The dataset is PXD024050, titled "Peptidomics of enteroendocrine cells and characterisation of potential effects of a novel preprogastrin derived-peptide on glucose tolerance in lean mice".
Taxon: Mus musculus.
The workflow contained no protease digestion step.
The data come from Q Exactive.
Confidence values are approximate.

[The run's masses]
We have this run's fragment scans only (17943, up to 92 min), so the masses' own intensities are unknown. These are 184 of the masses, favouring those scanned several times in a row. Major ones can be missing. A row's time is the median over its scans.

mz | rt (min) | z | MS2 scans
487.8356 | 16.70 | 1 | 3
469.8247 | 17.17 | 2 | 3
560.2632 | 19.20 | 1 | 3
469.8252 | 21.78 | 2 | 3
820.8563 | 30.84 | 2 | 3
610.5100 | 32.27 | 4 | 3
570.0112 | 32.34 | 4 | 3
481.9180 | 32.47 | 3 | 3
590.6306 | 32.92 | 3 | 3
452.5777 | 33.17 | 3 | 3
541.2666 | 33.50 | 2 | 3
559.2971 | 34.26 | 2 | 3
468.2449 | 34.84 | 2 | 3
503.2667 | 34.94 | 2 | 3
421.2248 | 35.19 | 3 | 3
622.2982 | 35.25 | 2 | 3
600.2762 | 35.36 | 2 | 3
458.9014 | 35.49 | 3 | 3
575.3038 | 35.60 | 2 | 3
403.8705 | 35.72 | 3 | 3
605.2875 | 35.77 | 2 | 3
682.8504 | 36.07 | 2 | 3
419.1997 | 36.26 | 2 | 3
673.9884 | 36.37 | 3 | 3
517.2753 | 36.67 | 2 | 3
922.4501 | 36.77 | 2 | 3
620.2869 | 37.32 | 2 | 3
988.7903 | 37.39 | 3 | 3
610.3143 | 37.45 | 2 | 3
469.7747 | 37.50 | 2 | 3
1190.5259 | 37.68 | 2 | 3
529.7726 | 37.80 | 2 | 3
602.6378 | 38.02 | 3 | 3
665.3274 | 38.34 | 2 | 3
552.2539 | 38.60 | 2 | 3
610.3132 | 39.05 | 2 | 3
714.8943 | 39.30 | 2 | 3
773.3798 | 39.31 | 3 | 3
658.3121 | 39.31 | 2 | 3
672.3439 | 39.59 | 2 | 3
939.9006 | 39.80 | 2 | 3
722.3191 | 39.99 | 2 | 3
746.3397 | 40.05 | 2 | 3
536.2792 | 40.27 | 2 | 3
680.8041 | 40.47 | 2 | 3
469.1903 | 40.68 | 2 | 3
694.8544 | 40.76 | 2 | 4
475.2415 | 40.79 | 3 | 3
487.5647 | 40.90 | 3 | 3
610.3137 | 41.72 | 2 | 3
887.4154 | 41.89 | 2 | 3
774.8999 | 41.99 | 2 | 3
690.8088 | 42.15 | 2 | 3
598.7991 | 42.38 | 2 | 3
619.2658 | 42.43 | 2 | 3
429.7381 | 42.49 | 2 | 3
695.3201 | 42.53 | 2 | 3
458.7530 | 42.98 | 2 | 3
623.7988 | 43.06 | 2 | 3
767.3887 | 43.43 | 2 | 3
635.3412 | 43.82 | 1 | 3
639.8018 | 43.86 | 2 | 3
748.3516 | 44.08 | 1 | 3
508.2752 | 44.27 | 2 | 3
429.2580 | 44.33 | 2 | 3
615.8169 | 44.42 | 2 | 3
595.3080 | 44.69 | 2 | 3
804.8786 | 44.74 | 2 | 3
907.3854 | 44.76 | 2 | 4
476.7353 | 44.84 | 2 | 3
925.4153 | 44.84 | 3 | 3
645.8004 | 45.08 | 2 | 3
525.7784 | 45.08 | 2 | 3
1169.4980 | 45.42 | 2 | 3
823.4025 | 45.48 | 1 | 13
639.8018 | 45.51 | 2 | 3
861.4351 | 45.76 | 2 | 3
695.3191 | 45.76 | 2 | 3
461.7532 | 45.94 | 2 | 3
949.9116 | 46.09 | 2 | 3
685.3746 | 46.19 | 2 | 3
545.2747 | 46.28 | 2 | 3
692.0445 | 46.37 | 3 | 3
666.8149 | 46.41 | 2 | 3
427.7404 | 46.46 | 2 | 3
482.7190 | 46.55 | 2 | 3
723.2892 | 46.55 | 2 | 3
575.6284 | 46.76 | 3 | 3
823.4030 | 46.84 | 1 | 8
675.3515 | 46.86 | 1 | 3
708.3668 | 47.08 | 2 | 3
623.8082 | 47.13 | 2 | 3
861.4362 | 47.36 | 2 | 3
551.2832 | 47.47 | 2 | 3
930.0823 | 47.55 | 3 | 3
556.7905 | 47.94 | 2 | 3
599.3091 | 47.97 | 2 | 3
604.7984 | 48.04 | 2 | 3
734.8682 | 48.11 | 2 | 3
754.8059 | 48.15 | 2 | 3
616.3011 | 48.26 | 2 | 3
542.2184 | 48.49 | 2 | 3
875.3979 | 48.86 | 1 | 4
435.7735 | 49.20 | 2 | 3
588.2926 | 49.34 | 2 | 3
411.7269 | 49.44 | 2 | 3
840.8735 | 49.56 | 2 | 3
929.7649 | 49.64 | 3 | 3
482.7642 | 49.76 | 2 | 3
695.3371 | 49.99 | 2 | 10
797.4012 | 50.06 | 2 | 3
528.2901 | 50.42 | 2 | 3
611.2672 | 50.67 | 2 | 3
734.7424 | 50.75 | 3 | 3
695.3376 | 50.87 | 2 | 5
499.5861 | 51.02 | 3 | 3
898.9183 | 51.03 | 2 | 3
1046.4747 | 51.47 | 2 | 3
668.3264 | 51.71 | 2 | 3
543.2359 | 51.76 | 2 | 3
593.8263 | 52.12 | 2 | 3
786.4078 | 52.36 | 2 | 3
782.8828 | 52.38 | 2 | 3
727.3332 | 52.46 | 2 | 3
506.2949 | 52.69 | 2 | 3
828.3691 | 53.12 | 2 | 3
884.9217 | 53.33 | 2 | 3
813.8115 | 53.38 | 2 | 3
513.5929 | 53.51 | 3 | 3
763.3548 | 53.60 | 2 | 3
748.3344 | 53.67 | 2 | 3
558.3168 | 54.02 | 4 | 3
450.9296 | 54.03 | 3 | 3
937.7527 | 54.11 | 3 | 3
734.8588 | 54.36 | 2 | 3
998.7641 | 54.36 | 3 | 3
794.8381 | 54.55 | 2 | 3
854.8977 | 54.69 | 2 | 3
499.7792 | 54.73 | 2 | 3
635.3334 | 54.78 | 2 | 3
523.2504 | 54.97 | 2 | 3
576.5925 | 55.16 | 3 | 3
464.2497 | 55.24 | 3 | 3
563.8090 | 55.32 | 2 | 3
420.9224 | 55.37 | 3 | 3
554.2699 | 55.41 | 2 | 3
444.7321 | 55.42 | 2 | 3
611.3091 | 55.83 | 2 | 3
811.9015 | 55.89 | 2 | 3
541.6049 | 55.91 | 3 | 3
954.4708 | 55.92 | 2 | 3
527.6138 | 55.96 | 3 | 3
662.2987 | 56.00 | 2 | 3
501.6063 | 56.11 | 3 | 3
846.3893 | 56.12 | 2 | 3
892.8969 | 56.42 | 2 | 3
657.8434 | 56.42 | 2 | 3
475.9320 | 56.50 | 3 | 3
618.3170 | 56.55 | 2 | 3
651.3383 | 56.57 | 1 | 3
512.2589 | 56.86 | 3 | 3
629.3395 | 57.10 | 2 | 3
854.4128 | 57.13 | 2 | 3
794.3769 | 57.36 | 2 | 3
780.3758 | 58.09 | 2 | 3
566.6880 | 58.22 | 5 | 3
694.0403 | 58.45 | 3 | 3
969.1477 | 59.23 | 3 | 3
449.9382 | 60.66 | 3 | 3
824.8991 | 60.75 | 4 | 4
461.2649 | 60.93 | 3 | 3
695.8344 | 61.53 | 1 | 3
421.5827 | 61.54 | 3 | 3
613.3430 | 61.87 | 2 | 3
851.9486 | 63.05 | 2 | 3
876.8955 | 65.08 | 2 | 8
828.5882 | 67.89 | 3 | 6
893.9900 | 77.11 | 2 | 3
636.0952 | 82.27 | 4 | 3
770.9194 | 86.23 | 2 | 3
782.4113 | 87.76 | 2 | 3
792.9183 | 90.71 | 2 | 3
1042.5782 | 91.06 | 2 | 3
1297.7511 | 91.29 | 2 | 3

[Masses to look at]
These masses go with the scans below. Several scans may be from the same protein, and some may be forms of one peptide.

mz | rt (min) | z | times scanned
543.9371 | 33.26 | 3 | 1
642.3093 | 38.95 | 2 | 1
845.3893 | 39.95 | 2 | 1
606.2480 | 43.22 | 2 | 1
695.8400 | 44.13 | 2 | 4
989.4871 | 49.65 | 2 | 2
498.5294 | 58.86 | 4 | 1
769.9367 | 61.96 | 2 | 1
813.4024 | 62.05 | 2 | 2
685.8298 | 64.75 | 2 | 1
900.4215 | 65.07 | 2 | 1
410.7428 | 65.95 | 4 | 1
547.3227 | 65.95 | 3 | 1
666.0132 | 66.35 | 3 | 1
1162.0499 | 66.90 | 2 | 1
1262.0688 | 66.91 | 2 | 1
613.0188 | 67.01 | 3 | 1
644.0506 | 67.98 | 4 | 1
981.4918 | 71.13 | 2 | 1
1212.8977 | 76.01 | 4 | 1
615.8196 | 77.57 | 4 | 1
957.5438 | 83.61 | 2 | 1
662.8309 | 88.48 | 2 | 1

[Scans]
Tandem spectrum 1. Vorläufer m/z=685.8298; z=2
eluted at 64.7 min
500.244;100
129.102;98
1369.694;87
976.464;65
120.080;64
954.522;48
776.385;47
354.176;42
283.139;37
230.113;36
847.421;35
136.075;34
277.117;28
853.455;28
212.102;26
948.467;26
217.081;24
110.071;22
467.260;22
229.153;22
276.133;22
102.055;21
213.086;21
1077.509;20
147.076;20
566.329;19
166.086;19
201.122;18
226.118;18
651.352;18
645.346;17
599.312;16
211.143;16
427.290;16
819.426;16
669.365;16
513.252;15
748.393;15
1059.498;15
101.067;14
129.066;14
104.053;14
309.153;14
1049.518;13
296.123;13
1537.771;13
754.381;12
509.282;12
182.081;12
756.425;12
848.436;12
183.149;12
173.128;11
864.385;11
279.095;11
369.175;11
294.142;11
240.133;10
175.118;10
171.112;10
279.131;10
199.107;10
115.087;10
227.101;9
Peak labels: y1 +F (166.086), y2 +Q (294.142), b5 (645.346), b6 +M (776.385), b7 +A (847.421), b8 +E (976.464), b9 +T (1077.509), y2-H2O (276.133), y2-NH3 (277.117), b9-H2O (1059.498), a6 (748.393), a7 (819.426), a8 (948.467), a9 (1049.518), immonium E (102.055), immonium M (104.053), immonium F (120.080)
Shortlist: {"VNRQFMAETQF": "99%"}
Protein: Caprin-1 (Caprin1, Q60865)

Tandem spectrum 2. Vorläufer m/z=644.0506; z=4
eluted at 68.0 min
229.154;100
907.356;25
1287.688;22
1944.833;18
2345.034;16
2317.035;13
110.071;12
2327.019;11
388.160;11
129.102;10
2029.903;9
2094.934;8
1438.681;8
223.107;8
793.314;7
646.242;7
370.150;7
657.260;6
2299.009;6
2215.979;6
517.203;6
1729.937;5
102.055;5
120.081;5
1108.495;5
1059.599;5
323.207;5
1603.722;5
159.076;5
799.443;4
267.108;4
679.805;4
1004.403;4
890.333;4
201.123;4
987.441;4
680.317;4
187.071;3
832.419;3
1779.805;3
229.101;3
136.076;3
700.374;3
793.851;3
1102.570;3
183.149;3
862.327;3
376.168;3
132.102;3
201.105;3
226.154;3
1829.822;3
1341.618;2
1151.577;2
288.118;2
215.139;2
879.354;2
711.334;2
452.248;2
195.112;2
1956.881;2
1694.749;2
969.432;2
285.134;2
Peak labels: y1 +L (132.102), y2 +P (229.154), b3 +SYH (388.160), b4 +E (517.203), b5 +E (646.242), b6 +F (793.314), b7 +N (907.356), b8 +P (1004.403), b11(2+) +PKE (679.805), b13(2+) +PM (793.851), b15 +KD (1829.822), b16 +D (1944.833), b19 +ITG (2215.979), b19(2+) (1108.495), b20 +E (2345.034), b3-H2O (370.150), b7-NH3 (890.333), b20-H2O (2327.019), a2 (223.107), a20 (2317.035), int TG (159.076), int GE (187.071), int PP (195.112), int PM-CO (201.105), int IT (215.139), int PK (226.154), int PM (229.101), int HE (267.108), int TGE (288.118), int PPK (323.207), int PPKE (452.248), immonium E (102.055), immonium H (110.071), immonium F (120.081), immonium Y (136.076)
Shortlist: {"SYHEEFNPPKEPMKDDITGEPL": "99%"}
Protein: Adenylate kinase 2, mitochondrial (Ak2, Q9WTP6)

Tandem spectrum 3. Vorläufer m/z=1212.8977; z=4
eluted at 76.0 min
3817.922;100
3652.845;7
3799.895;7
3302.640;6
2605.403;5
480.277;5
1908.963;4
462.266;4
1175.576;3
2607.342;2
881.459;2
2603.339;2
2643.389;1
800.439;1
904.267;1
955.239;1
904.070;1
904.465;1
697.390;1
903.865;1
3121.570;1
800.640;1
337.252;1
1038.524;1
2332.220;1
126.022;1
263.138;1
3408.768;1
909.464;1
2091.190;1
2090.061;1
Peak labels: nothing assigned
Shortlist: no confident match

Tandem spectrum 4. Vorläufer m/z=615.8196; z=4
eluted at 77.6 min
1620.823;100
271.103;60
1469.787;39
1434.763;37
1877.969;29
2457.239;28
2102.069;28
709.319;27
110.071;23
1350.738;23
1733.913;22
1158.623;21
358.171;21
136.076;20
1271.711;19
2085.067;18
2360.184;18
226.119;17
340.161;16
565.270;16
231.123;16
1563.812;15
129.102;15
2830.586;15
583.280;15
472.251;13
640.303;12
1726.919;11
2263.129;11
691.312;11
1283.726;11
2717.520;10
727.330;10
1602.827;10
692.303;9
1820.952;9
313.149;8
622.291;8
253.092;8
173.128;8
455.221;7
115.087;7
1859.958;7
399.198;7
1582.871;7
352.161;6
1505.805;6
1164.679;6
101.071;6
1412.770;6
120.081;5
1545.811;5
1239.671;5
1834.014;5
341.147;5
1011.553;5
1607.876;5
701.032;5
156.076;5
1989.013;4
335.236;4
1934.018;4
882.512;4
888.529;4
Peak labels: y2 +HD (271.103), y3 +K (399.198), y7 (882.512), y8 +E (1011.553), y9 +F (1158.623), y10 +L (1271.711), y11 +Y (1434.763), y12 +E (1563.812), y13 +G (1620.823), y14 +L (1733.913), y15 +S (1820.952), y16 +G (1877.969), b4 (358.171), b5 +P (455.221), b6 +Q (583.280), b7 +G (640.303), b8 +S (727.330), y2-H2O (253.092), y12-H2O (1545.811), y13-H2O (1602.827), y16-H2O (1859.958), y17-NH3 (1989.013), y18-H2O (2085.067), b4-H2O (340.161), b4-NH3 (341.147), b6-H2O (565.270), b7-H2O (622.291), b8-H2O (709.319), a1 (101.071), int PQ (226.119), immonium H (110.071), immonium F (120.081), immonium Y (136.076)
Shortlist: {"QTGAPQGSLGEYLFERLTLKHD": "99%"}
Protein: Ferritin light chain 1 (Ftl1, P29391)

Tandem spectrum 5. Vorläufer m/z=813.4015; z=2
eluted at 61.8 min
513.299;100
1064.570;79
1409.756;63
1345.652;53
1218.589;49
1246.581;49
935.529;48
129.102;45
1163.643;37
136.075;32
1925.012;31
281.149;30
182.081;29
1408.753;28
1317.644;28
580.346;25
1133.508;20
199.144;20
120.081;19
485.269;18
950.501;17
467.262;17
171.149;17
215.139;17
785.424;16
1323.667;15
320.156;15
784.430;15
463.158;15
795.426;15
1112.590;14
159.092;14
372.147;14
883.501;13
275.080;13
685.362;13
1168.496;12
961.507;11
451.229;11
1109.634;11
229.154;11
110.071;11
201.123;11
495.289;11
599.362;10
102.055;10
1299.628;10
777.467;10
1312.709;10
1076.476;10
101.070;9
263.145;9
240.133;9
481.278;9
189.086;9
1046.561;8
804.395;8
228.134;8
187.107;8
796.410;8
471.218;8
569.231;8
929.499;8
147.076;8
Peak labels: y1 +Y (182.081), y2 +V (281.149), y7 (777.467), y9 +GT (935.529), y10 +E (1064.570), y11 +V (1163.643), y12 +C(+57.02) (1323.667), b2 +ST (189.086), b4 +NC(+57.02) (463.158), b10 (1076.476), b11 +G (1133.508), b12 +I (1246.581), b13 +V (1345.652), y10-H2O (1046.561), a12 (1218.589), parent-H2O(2+) (804.395), immonium E (102.055), immonium Y (136.075)
Shortlist: {"STNC(+57.02)VEGTARGIVVY": "99%"}
Protein: Sodium/potassium-transporting ATPase subunit alpha-1 (Atp1a1, Q8VDN2)

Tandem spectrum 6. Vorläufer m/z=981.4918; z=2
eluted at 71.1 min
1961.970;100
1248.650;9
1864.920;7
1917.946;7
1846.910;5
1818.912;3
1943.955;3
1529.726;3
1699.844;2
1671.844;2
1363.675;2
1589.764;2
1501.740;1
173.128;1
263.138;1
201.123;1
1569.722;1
Peak labels: y2 +FP (263.138), y10 (1248.650), y11 +D (1363.675), y13 +PE (1589.764), b2 +TV (201.123), b13 (1529.726), b15 +GL (1699.844), b16 +F (1846.910), b14-NH3 (1569.722), a2 (173.128), a13 (1501.740), a15 (1671.844), a16 (1818.912), parent (1961.970)
Shortlist: {"TVTAPEDTRRIC(+57.02)EGLFP": "90%"}
Protein: Phosphomannomutase 2 (Pmm2, Q9Z2M7)

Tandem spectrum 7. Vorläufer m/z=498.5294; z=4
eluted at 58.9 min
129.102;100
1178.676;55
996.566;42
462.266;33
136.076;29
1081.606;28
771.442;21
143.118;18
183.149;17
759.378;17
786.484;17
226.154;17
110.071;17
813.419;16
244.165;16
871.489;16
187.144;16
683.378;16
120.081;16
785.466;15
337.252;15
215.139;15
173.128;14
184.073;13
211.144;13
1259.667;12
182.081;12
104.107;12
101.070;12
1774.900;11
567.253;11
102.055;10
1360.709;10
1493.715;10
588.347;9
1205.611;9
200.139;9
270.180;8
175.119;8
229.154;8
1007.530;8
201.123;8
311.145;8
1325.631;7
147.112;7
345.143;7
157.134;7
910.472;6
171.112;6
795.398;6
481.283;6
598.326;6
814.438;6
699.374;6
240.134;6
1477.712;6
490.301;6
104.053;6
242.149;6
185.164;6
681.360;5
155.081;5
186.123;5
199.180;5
Peak labels: y1 +K (147.112), y2 +P (244.165), y7 (871.489), y10 +PPI (1178.676), b2 +LQ (242.149), b5 +REA (598.326), b6 +T (699.374), b7 +N (813.419), b8 +P (910.472), b9 +P (1007.530), y1-H2O (129.102), y2-H2O (226.154), b6-H2O (681.360), b7-H2O (795.398), immonium Q (101.070), immonium E (102.055)
Shortlist: {"LQREATNPPIIQEEKPK": "99%"}
Protein: Protein disulfide-isomerase A3 (Pdia3, P27773)

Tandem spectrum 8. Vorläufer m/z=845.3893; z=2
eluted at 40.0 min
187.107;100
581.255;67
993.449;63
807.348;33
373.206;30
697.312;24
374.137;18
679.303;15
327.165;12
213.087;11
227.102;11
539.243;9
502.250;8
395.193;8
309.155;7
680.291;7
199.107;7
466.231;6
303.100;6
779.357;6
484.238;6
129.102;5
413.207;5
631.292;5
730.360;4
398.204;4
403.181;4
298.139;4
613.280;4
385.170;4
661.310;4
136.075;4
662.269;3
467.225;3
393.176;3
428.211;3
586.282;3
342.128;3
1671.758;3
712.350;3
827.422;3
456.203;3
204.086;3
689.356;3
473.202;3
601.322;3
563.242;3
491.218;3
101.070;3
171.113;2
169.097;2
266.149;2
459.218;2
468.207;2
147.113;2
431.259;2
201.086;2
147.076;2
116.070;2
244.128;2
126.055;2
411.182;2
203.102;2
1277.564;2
Peak labels: y2 +PA (187.107), y10 (993.449), b5 (468.207), b7 +TQ (697.312), b13 (1277.564), y2-H2O (169.097), y3-H2O (298.139), y4-H2O (395.193), y6-H2O (581.255), b7-H2O (679.303), b7-NH3 (680.291), int PT-CO (171.113), int PT (199.107), int AE (201.086), int PD (213.087), int PE (227.102), int PPA (266.149), int PTQ-H2O (309.155), int PTQ (327.165), int DPE (342.128), int PPAEA (466.231), int PDPTQ (539.243), immonium Q (101.070)
Shortlist: {"ASPDPTQPPAEADPEPA": "90%"}
Protein: Alpha-adducin (Add1, Q9QYC0)

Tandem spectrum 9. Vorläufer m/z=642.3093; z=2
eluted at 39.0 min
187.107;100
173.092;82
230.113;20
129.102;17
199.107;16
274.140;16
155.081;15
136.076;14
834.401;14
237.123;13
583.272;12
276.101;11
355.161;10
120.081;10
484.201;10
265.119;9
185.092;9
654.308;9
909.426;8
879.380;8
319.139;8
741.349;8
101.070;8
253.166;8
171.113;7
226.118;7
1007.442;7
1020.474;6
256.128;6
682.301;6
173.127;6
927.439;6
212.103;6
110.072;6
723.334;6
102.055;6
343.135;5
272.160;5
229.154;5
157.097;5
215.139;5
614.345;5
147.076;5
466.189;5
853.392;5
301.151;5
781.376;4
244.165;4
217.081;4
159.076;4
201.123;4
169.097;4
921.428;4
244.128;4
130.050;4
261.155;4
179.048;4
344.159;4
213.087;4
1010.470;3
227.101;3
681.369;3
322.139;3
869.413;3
Peak labels: y2 +PA (187.107), y3 +S (274.140), y10 (927.439), b2 +SA (159.076), b3 +P (256.128), b11 (1010.470), y2-H2O (169.097), y10-H2O (909.426), b10-H2O (921.428), int PGA (226.118), int PGAE (355.161), int PGAEE (484.201), int PGAEEV (583.272), immonium E (102.055)
Shortlist: {"SAPTPGAEEVASPA": "90%"}
Protein: Alpha-adducin (Add1, Q9QYC0)

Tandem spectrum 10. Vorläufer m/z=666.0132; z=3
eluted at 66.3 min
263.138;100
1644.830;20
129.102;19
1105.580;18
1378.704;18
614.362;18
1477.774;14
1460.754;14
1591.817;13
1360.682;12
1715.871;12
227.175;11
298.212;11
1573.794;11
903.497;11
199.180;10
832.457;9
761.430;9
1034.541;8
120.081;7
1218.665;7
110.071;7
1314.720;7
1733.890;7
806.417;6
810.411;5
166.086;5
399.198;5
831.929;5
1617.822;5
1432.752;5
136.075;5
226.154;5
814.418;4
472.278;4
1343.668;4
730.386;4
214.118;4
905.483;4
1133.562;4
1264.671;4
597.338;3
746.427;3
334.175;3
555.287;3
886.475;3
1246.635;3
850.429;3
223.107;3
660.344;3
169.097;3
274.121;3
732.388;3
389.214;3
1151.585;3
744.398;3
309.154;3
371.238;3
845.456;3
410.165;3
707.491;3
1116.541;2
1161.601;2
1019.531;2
Peak labels: y1 +F (166.086), y2 +P (263.138), y3 +A (334.175), y8 (845.456), b12 (1151.585), b13 +I (1264.671), b14 +N (1378.704), b15 +V (1477.774), b16 +N (1591.817), b17(2+) +A (831.929), b18 +A (1733.890), b6-H2O (555.287), b12-H2O (1133.562), b14-H2O (1360.682), b15-NH3 (1460.754), b15-H2O(2+) (730.386), b16-H2O (1573.794), b17-H2O (1644.830), b18-H2O (1715.871), int AP (169.097), int NV (214.118), int KP (226.154), int NVNA (399.198), immonium H (110.071), immonium F (120.081)
Shortlist: {"QAGTSKPLHSSGINVNAAPF": "90%"}
Protein: Caprin-1 (Caprin1, Q60865)

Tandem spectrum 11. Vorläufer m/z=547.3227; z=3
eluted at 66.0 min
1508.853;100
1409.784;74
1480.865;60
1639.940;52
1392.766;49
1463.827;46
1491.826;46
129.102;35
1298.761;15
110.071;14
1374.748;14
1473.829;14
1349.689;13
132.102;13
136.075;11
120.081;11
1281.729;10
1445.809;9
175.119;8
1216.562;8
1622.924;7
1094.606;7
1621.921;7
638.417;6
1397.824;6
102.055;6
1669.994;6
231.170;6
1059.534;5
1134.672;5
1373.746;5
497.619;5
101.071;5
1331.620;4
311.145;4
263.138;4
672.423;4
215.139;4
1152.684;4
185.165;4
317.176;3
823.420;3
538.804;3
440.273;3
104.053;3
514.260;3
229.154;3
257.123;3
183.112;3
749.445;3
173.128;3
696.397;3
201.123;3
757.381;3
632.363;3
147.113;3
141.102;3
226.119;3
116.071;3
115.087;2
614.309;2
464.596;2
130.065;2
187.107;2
Peak labels: y1 +I (132.102), y2 +V (231.170), b10 (1152.684), b11 +E (1281.729), b12 +Q (1409.784), b13 +V (1508.853), b7-H2O (749.445), b10-H2O (1134.672), b11-H2O(2+) (632.363), b12-NH3 (1392.766), b12-H2O(2+) (696.397), b13-NH3 (1491.826), a2 (141.102), a13 (1480.865), parent (1639.940), immonium Q (101.071), immonium E (102.055)
Shortlist: {"APRKGKEKKEEQVI": "90%"}
Protein: Small ribosomal subunit protein uS11 (Rps14, P62264)

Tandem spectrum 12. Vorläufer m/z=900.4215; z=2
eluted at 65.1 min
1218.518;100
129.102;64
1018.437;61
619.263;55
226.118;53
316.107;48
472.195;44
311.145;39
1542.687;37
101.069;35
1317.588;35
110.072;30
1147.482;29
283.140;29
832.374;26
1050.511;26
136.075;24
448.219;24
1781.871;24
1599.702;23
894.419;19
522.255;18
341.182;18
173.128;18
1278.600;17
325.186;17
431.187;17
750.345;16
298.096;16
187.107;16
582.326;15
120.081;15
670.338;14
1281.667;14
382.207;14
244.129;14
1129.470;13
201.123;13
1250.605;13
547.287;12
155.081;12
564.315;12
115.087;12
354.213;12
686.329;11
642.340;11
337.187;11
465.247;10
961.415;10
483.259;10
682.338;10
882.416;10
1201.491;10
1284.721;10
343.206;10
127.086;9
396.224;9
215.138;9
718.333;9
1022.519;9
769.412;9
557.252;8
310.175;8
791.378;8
Peak labels: y2 +C(+57.02)H (316.107), y4 +GV (472.195), y5 +F (619.263), y6 +V (718.333), y7 +N (832.374), y8 +E (961.415), y9 +G (1018.437), y10 +E (1147.482), y11 +A (1218.518), y12 +V (1317.588), y14 +PQ (1542.687), y15 +G (1599.702), b2 +SL (201.123), b5 +GPQ (483.259), b6 +V (582.326), y2-H2O (298.096), y10-H2O (1129.470), y11-NH3 (1201.491), b4-H2O (337.187), b5-H2O (465.247), b6-H2O (564.315), a2 (173.128), int GP-CO (127.086), int GP (155.081), int PQ (226.118), int GPQ (283.140), int PQV (325.186), int GPQV (382.207), int LGPQ (396.224), immonium H (110.072), immonium F (120.081)
Shortlist: {"SLGPQVAEGENVFGVC(+57.02)H": "99%"}
Protein: Small ribosomal subunit protein uS11 (Rps14, P62264)

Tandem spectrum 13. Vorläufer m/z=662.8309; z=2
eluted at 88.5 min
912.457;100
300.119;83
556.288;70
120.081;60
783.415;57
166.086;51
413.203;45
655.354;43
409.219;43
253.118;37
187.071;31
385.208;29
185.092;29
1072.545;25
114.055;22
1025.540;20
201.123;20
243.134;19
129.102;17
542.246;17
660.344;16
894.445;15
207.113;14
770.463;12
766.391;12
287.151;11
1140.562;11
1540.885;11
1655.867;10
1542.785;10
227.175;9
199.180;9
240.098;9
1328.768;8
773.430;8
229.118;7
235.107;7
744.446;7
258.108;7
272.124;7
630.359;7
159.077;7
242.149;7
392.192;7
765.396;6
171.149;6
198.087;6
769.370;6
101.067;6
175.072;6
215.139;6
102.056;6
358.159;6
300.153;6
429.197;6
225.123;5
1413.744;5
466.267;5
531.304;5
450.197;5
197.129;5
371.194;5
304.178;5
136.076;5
Peak labels: y1 +F (166.086), y2 +S (253.118), y3 +R (409.219), y4 +F (556.288), y5 +V (655.354), y6 +Q (783.415), y7 +E (912.457), y8 +I (1025.540), y9 +D (1140.562), b1 +(+42.01)-A (114.055), b2 +A (185.092), b3 +D (300.119), b4 +I (413.203), b5 +E (542.246), b7 +QV (769.370), b9 +FR (1072.545), y2-H2O (235.107), y3-NH3 (392.192), y6-NH3 (766.391), y7-H2O (894.445), a3 (272.124), a4 (385.208), int AD-CO (159.077), int AD (187.071), int DI-CO (201.123), int IE-CO (215.139), int IE-H2O (225.123), int DI (229.118), int EQ-H2O (240.098), int IE (243.134), int EQ (258.108), int ADI (300.153), int FR (304.178), int DIE (358.159), int IEQ (371.194), int ADIE (429.197), int QVFR (531.304), immonium E (102.056), immonium F (120.081)
Shortlist: {"(+42.01)-AADIEQVFRSF": "99%"}
Protein: Protein SON (Son, Q9QX47)

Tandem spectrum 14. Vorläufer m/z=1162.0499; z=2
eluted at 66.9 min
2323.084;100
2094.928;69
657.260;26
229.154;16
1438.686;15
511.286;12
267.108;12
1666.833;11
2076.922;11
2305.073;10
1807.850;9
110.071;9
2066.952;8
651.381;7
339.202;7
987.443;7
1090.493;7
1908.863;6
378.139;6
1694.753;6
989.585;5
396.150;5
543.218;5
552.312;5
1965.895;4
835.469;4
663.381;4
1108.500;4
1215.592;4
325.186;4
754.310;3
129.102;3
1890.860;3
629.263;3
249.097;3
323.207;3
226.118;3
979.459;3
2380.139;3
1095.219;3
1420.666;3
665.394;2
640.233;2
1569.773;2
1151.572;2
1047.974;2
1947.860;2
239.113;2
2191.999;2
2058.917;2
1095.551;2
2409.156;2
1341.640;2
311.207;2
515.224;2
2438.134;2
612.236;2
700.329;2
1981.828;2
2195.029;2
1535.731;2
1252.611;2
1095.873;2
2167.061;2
Against scan 2, this peptide measures about 250.09 Da lighter. The peaks in common include scan 2's y2. Moved by the same mass: that scan's b4 to 267.108 (b2 here), b5 to 396.150 (b3 here), b6 to 543.218 (b4 here), b7 to 657.260 (b5 here), b8 to 754.310 (b6 here).
Peak labels: y2 +PL (229.154), y11 (1215.592), y14 +PKE (1569.773), y15 +P (1666.833), b2 +HE (267.108), b3 +E (396.150), b4 +F (543.218), b5 +N (657.260), b6 +P (754.310), b8 +PK (979.459), b9 +E (1108.500), b14 (1694.753), b16 +IT (1908.863), b17 +G (1965.895), b18 +E (2094.928), b18(2+) (1047.974), b19 +P (2191.999), b2-H2O (249.097), b3-H2O (378.139), b5-NH3 (640.233), b9-H2O (1090.493), b16-H2O (1890.860), b17-H2O (1947.860), b18-H2O (2076.922), a2 (239.113), a4 (515.224), a5 (629.263), a18 (2066.952), parent (2323.084), int PPK (323.207), int PMKDDI (700.329), immonium H (110.071)
Shortlist: {"HEEFNPPKEPMKDDITGEPL": "99%"}
Protein: Adenylate kinase 2, mitochondrial (Ak2, Q9WTP6)

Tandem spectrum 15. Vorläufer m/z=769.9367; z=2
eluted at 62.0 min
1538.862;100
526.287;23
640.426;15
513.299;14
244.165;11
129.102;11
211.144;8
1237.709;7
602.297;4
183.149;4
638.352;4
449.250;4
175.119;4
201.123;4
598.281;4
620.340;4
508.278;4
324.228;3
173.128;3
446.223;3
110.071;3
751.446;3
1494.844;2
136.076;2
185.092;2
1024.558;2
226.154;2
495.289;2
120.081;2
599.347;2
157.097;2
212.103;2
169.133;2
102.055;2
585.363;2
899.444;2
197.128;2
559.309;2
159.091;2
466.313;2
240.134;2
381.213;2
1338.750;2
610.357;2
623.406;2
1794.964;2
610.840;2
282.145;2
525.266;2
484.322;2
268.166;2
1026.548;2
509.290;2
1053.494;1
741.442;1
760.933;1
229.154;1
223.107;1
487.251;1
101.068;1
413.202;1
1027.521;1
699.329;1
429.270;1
Peak labels: y1 +R (175.119), y5 (640.426), y11 (1237.709), y12 +T (1338.750), b2 +SL (201.123), b9 (899.444), y5-NH3 (623.406), y9-NH3 (1024.558), y11-NH3(2+) (610.840), b4-H2O (381.213), a2 (173.128), parent-H2O(2+) (760.933), parent (1538.862)
Shortlist: {"SLTPVAQSDPLVRR": "90%"}
Protein: Caprin-1 (Caprin1, Q60865)

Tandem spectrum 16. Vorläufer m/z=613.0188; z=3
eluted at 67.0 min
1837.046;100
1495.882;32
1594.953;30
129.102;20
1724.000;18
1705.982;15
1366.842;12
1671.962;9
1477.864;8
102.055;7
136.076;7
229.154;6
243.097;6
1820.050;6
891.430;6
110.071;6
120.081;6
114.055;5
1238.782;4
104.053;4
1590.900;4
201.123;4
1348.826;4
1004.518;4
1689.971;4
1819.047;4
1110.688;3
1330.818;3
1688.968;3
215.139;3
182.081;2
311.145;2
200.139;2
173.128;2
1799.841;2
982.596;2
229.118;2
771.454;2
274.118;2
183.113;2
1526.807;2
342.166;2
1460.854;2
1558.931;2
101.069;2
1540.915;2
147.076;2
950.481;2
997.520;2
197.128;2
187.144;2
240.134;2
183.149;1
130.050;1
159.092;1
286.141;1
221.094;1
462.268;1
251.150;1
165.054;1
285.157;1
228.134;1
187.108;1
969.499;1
Peak labels: y7 (982.596), y8 +K (1110.688), y9 +K (1238.782), y10 +Q (1366.842), y11 +E (1495.882), y12 +V (1594.953), y13 +E (1724.000), b1 +(+42.01)-A (114.055), b2 +E (243.097), b3 +V (342.166), b13 (1671.962), y10-H2O (1348.826), y11-H2O (1477.864), y13-H2O (1705.982), parent (1837.046), immonium E (102.055), immonium F (120.081)
Shortlist: {"(+42.01)-AEVEQKKKRTFRKF": "99%"}
Protein: Small ribosomal subunit protein uS19 (Rps15, P62843)

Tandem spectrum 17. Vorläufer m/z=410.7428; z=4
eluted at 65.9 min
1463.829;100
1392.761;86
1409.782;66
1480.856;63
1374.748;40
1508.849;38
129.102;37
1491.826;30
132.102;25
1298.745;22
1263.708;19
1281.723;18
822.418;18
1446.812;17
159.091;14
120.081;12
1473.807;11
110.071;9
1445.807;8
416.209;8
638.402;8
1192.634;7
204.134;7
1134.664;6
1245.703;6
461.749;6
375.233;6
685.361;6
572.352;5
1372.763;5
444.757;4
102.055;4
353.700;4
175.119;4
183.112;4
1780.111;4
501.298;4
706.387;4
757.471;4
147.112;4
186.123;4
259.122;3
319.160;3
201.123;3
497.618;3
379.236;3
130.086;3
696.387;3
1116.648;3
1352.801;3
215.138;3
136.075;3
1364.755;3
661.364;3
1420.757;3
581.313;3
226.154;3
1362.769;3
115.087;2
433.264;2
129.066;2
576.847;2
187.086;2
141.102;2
Same neutral mass as scan 11, at another charge and at about the same time. The peaks in common include scan 11's b11, b12, b13 and y1.
Peak labels: y1 +I (132.102), b6 (638.402), b10(2+) (576.847), b11 +E (1281.723), b12 +Q (1409.782), b13 +V (1508.849), b10-H2O (1134.664), b11-H2O (1263.708), b12-NH3 (1392.761), b12-H2O(2+) (696.387), b13-NH3 (1491.826), a2 (141.102), a13 (1480.856), int KG (186.123), immonium E (102.055)
Shortlist: {"APRKGKEKKEEQVI": "90%"}
Protein: Small ribosomal subunit protein uS11 (Rps14, P62264)

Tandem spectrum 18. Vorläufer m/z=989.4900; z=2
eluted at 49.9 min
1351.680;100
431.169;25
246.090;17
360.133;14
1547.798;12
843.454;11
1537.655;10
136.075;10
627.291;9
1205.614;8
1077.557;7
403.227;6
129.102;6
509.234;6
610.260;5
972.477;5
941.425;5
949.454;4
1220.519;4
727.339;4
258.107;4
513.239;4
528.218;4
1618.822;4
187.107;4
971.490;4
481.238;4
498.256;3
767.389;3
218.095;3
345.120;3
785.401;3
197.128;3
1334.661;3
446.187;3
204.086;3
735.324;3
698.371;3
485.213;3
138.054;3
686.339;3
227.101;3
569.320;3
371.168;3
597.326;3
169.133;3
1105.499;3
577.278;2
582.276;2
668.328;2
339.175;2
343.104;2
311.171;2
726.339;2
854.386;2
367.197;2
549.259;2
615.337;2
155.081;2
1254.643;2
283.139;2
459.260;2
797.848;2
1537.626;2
Peak labels: y3 +KQQ (403.227), y7 (843.454), y11 (1254.643), y12 +P (1351.680), y14 +PV (1547.798), y15 +A (1618.822), b2 +NM (246.090), b3 +N (360.133), b4 +A (431.169), b5 +P (528.218), b6 +V (627.291), y2-NH3 (258.107), y12-NH3 (1334.661), b3-NH3 (343.104), b6-NH3 (610.260), a2 (218.095), int PV-CO (169.133), int PV (197.128), int EP (227.101), int NAP (283.139), int PPANE (509.234)
Shortlist: {"NMNAPVPPANEPETLKQQ": "90%"}
Protein: Caprin-1 (Caprin1, Q60865)

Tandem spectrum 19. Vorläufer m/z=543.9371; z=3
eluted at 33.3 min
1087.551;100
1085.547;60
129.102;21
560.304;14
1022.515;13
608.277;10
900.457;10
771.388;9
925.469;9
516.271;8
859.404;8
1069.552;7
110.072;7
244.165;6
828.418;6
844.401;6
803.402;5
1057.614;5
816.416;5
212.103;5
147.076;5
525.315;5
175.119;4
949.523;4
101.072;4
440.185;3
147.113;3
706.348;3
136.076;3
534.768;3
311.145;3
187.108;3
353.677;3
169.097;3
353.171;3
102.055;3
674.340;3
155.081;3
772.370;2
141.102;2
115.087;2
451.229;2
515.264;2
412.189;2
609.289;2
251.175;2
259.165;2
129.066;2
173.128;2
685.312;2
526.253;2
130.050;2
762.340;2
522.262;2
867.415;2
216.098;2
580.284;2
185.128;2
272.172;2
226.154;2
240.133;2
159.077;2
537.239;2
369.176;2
Peak labels: y1 +K (147.113), y5 (560.304), y6 +N (674.340), y7 +P (771.388), y8 +G (828.418), y9 +P (925.469), y10 +P (1022.515), b5 (440.185), b6 +P (537.239), b7 +A (608.277), b8(2+) +P (353.171), b10 +PG (859.404), y1-H2O (129.102), a2 (147.076), a5 (412.189), a7 (580.284), int SAG (216.098), immonium Q (101.072), immonium H (110.072)
Shortlist: {"SSAGHPAPPGPNPSQTK": "99%"}
Protein: Cyclin-G-associated kinase (Gak, Q99KY4)

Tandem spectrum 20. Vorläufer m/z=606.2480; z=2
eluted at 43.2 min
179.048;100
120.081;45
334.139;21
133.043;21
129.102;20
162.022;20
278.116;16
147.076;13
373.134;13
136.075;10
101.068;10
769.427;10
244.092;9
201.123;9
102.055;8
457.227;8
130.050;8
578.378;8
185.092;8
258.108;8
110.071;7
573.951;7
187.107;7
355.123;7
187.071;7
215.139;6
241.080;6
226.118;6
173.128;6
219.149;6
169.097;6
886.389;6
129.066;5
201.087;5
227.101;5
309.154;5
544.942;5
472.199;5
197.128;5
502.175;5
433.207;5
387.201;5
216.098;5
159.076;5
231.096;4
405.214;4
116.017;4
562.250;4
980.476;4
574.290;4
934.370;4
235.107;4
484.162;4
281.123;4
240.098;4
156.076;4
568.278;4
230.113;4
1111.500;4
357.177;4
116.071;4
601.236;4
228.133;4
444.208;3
Peak labels: y1 +C(+57.02) (179.048), y2 +V (278.116), b2 +AD (187.071), b3 +F (334.139), b4 +V (433.207), b5 +E (562.250), b8 +DQE (934.370), a2 (159.076), a4 (405.214), int EDQ-H2O (355.123), int QEV (357.177), int EDQ (373.134), int VEDQ (472.199), int EDQE (502.175), immonium E (102.055), immonium F (120.081), immonium C(cam) (133.043)
Shortlist: {"ADFVEDQEVC(+57.02)": "95%"}
Protein: Albumin (Alb, P07724)

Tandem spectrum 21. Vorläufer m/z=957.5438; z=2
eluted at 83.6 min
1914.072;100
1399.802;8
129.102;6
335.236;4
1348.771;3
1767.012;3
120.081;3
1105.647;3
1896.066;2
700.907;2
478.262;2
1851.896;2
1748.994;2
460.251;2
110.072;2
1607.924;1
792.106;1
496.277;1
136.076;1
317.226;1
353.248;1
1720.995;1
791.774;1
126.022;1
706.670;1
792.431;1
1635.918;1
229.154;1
Peak labels: b13 (1348.771), b16 +SSI (1635.918), b17 +L (1748.994), b11-NH3 (1105.647), a16 (1607.924), parent (1914.072), immonium F (120.081)
Shortlist: {"(+42.01)-AAARASLGRILPESSILF": "60%"}
Protein: Isochorismatase domain-containing protein 2A (Isoc2a, P85094), if the peptide is right

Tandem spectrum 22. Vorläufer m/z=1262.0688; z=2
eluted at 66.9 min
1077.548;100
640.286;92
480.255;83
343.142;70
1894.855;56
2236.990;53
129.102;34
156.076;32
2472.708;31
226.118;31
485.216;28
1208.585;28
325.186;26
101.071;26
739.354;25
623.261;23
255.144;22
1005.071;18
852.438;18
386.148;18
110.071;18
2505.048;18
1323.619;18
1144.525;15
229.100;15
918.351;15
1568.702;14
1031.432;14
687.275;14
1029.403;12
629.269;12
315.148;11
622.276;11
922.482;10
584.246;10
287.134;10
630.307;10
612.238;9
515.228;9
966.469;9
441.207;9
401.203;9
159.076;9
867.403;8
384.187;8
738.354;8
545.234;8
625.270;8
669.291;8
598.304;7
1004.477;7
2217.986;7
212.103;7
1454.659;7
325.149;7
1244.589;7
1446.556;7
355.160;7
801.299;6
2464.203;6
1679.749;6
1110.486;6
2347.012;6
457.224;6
Peak labels: y1 +H (156.076), y2 +V (255.144), y4 +PQ (480.255), y5 +C(+57.02) (640.286), y6 +V (739.354), y7 +L (852.438), y9 +PQ (1077.548), y10 +M (1208.585), y11 +D (1323.619), y12 +M (1454.659), y13 +N (1568.702), y16 +PTQ (1894.855), y19 +PMN (2236.990), b2 +SA (159.076), b3 +Q (287.134), b4 +P (384.187), b5 +M (515.228), b6 +N (629.269), y5-NH3 (623.261), y19-NH3(2+) (1110.486), b6-NH3 (612.238), int NP (212.103), int QP (226.118), int PM (229.100), int PQV (325.186), int PMN (343.142), int C(+57.02)PQ (386.148), int NPTQ (441.207), int VC(+57.02)PQ (485.216), int PQLVC(+57.02) (598.304), int PTQNMD (687.275), immonium Q (101.071), immonium H (110.071)
Shortlist: {"SAQPMNPTQNMDMPQLVC(+57.02)PQVH": "99%"}
Protein: Caprin-1 (Caprin1, Q60865)

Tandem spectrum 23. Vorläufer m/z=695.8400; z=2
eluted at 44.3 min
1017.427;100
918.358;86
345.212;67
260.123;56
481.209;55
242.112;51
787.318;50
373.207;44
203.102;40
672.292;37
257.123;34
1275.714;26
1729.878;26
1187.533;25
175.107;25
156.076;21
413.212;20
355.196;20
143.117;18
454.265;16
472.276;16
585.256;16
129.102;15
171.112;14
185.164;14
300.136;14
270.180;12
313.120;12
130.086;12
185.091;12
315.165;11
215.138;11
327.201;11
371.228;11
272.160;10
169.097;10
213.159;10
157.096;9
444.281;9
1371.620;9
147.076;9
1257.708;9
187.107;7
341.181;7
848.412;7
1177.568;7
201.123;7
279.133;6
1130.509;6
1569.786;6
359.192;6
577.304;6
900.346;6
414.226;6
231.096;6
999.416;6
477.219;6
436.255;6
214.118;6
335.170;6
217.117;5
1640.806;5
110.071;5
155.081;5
Peak labels: nothing assigned
Shortlist: no confident match
A peptide near this m/z would explain some peaks: TTGIVMDSGDGVTH (2+, m/z 695.32): y1 (156.076), b2 (203.102), y2 (257.123), b3 (260.123), b4 (373.207), y4 (413.212), b5 (472.276), y7 (672.292), y8 (787.318), y9 (918.358), y10 (1017.427), y11 (1130.509), y12 (1187.533)

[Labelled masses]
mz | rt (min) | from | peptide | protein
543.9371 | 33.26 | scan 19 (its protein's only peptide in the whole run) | SSAGHPAPPGPNPSQTK | Gak (rests on one peptide)
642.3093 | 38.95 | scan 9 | SAPTPGAEEVASPA | Add1
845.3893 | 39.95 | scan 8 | ASPDPTQPPAEADPEPA | Add1
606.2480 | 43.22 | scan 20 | ADFVEDQEVC(+57.02) | Alb
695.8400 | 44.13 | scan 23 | not assigned | -
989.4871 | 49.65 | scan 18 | NMNAPVPPANEPETLKQQ | Caprin1
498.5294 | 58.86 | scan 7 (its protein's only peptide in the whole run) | LQREATNPPIIQEEKPK | Pdia3 (rests on one peptide)
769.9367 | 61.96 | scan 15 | SLTPVAQSDPLVRR | Caprin1
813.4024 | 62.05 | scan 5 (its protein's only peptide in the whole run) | STNC(+57.02)VEGTARGIVVY | Atp1a1 (rests on one peptide)
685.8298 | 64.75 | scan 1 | VNRQFMAETQF | Caprin1
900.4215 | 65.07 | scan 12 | SLGPQVAEGENVFGVC(+57.02)H | Rps14
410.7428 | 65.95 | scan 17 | APRKGKEKKEEQVI | Rps14
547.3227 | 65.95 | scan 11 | APRKGKEKKEEQVI | Rps14
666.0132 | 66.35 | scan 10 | QAGTSKPLHSSGINVNAAPF | Caprin1
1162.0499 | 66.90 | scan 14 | HEEFNPPKEPMKDDITGEPL | Ak2
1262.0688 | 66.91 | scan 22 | SAQPMNPTQNMDMPQLVC(+57.02)PQVH | Caprin1
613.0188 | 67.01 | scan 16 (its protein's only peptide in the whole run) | (+42.01)-AEVEQKKKRTFRKF | Rps15 (rests on one peptide)
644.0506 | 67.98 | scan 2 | SYHEEFNPPKEPMKDDITGEPL | Ak2
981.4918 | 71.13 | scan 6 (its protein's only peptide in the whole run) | TVTAPEDTRRIC(+57.02)EGLFP | Pmm2 (rests on one peptide)
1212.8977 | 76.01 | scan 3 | not assigned | -
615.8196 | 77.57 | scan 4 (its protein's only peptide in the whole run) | QTGAPQGSLGEYLFERLTLKHD | Ftl1 (rests on one peptide)
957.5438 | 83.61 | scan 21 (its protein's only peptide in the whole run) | (+42.01)-AAARASLGRILPESSILF (uncertain) | Isoc2a, if the peptide is right (rests on one peptide)
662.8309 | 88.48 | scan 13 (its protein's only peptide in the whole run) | (+42.01)-AADIEQVFRSF | Son (rests on one peptide)

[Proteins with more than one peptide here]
- Scans 1, 10, 15, 18 and 22: 5 peptides of Caprin-1 (Caprin1, Q60865). These scans cover residues 293-303, 341-354, 389-410, 492-511 and 519-536 of its 707 residues.
- Scans 2 and 14: 2 peptides of Adenylate kinase 2, mitochondrial (Ak2, Q9WTP6). These scans cover residues 151-172 of its 239 residues.
- Scans 8 and 9: 2 peptides of Alpha-adducin (Add1, Q9QYC0). These scans cover residues 664-694 of its 735 residues.
- Scans 11, 12 and 17: 2 peptides of Small ribosomal subunit protein uS11 (Rps14, P62264). These scans cover residues 2-32 of its 151 residues.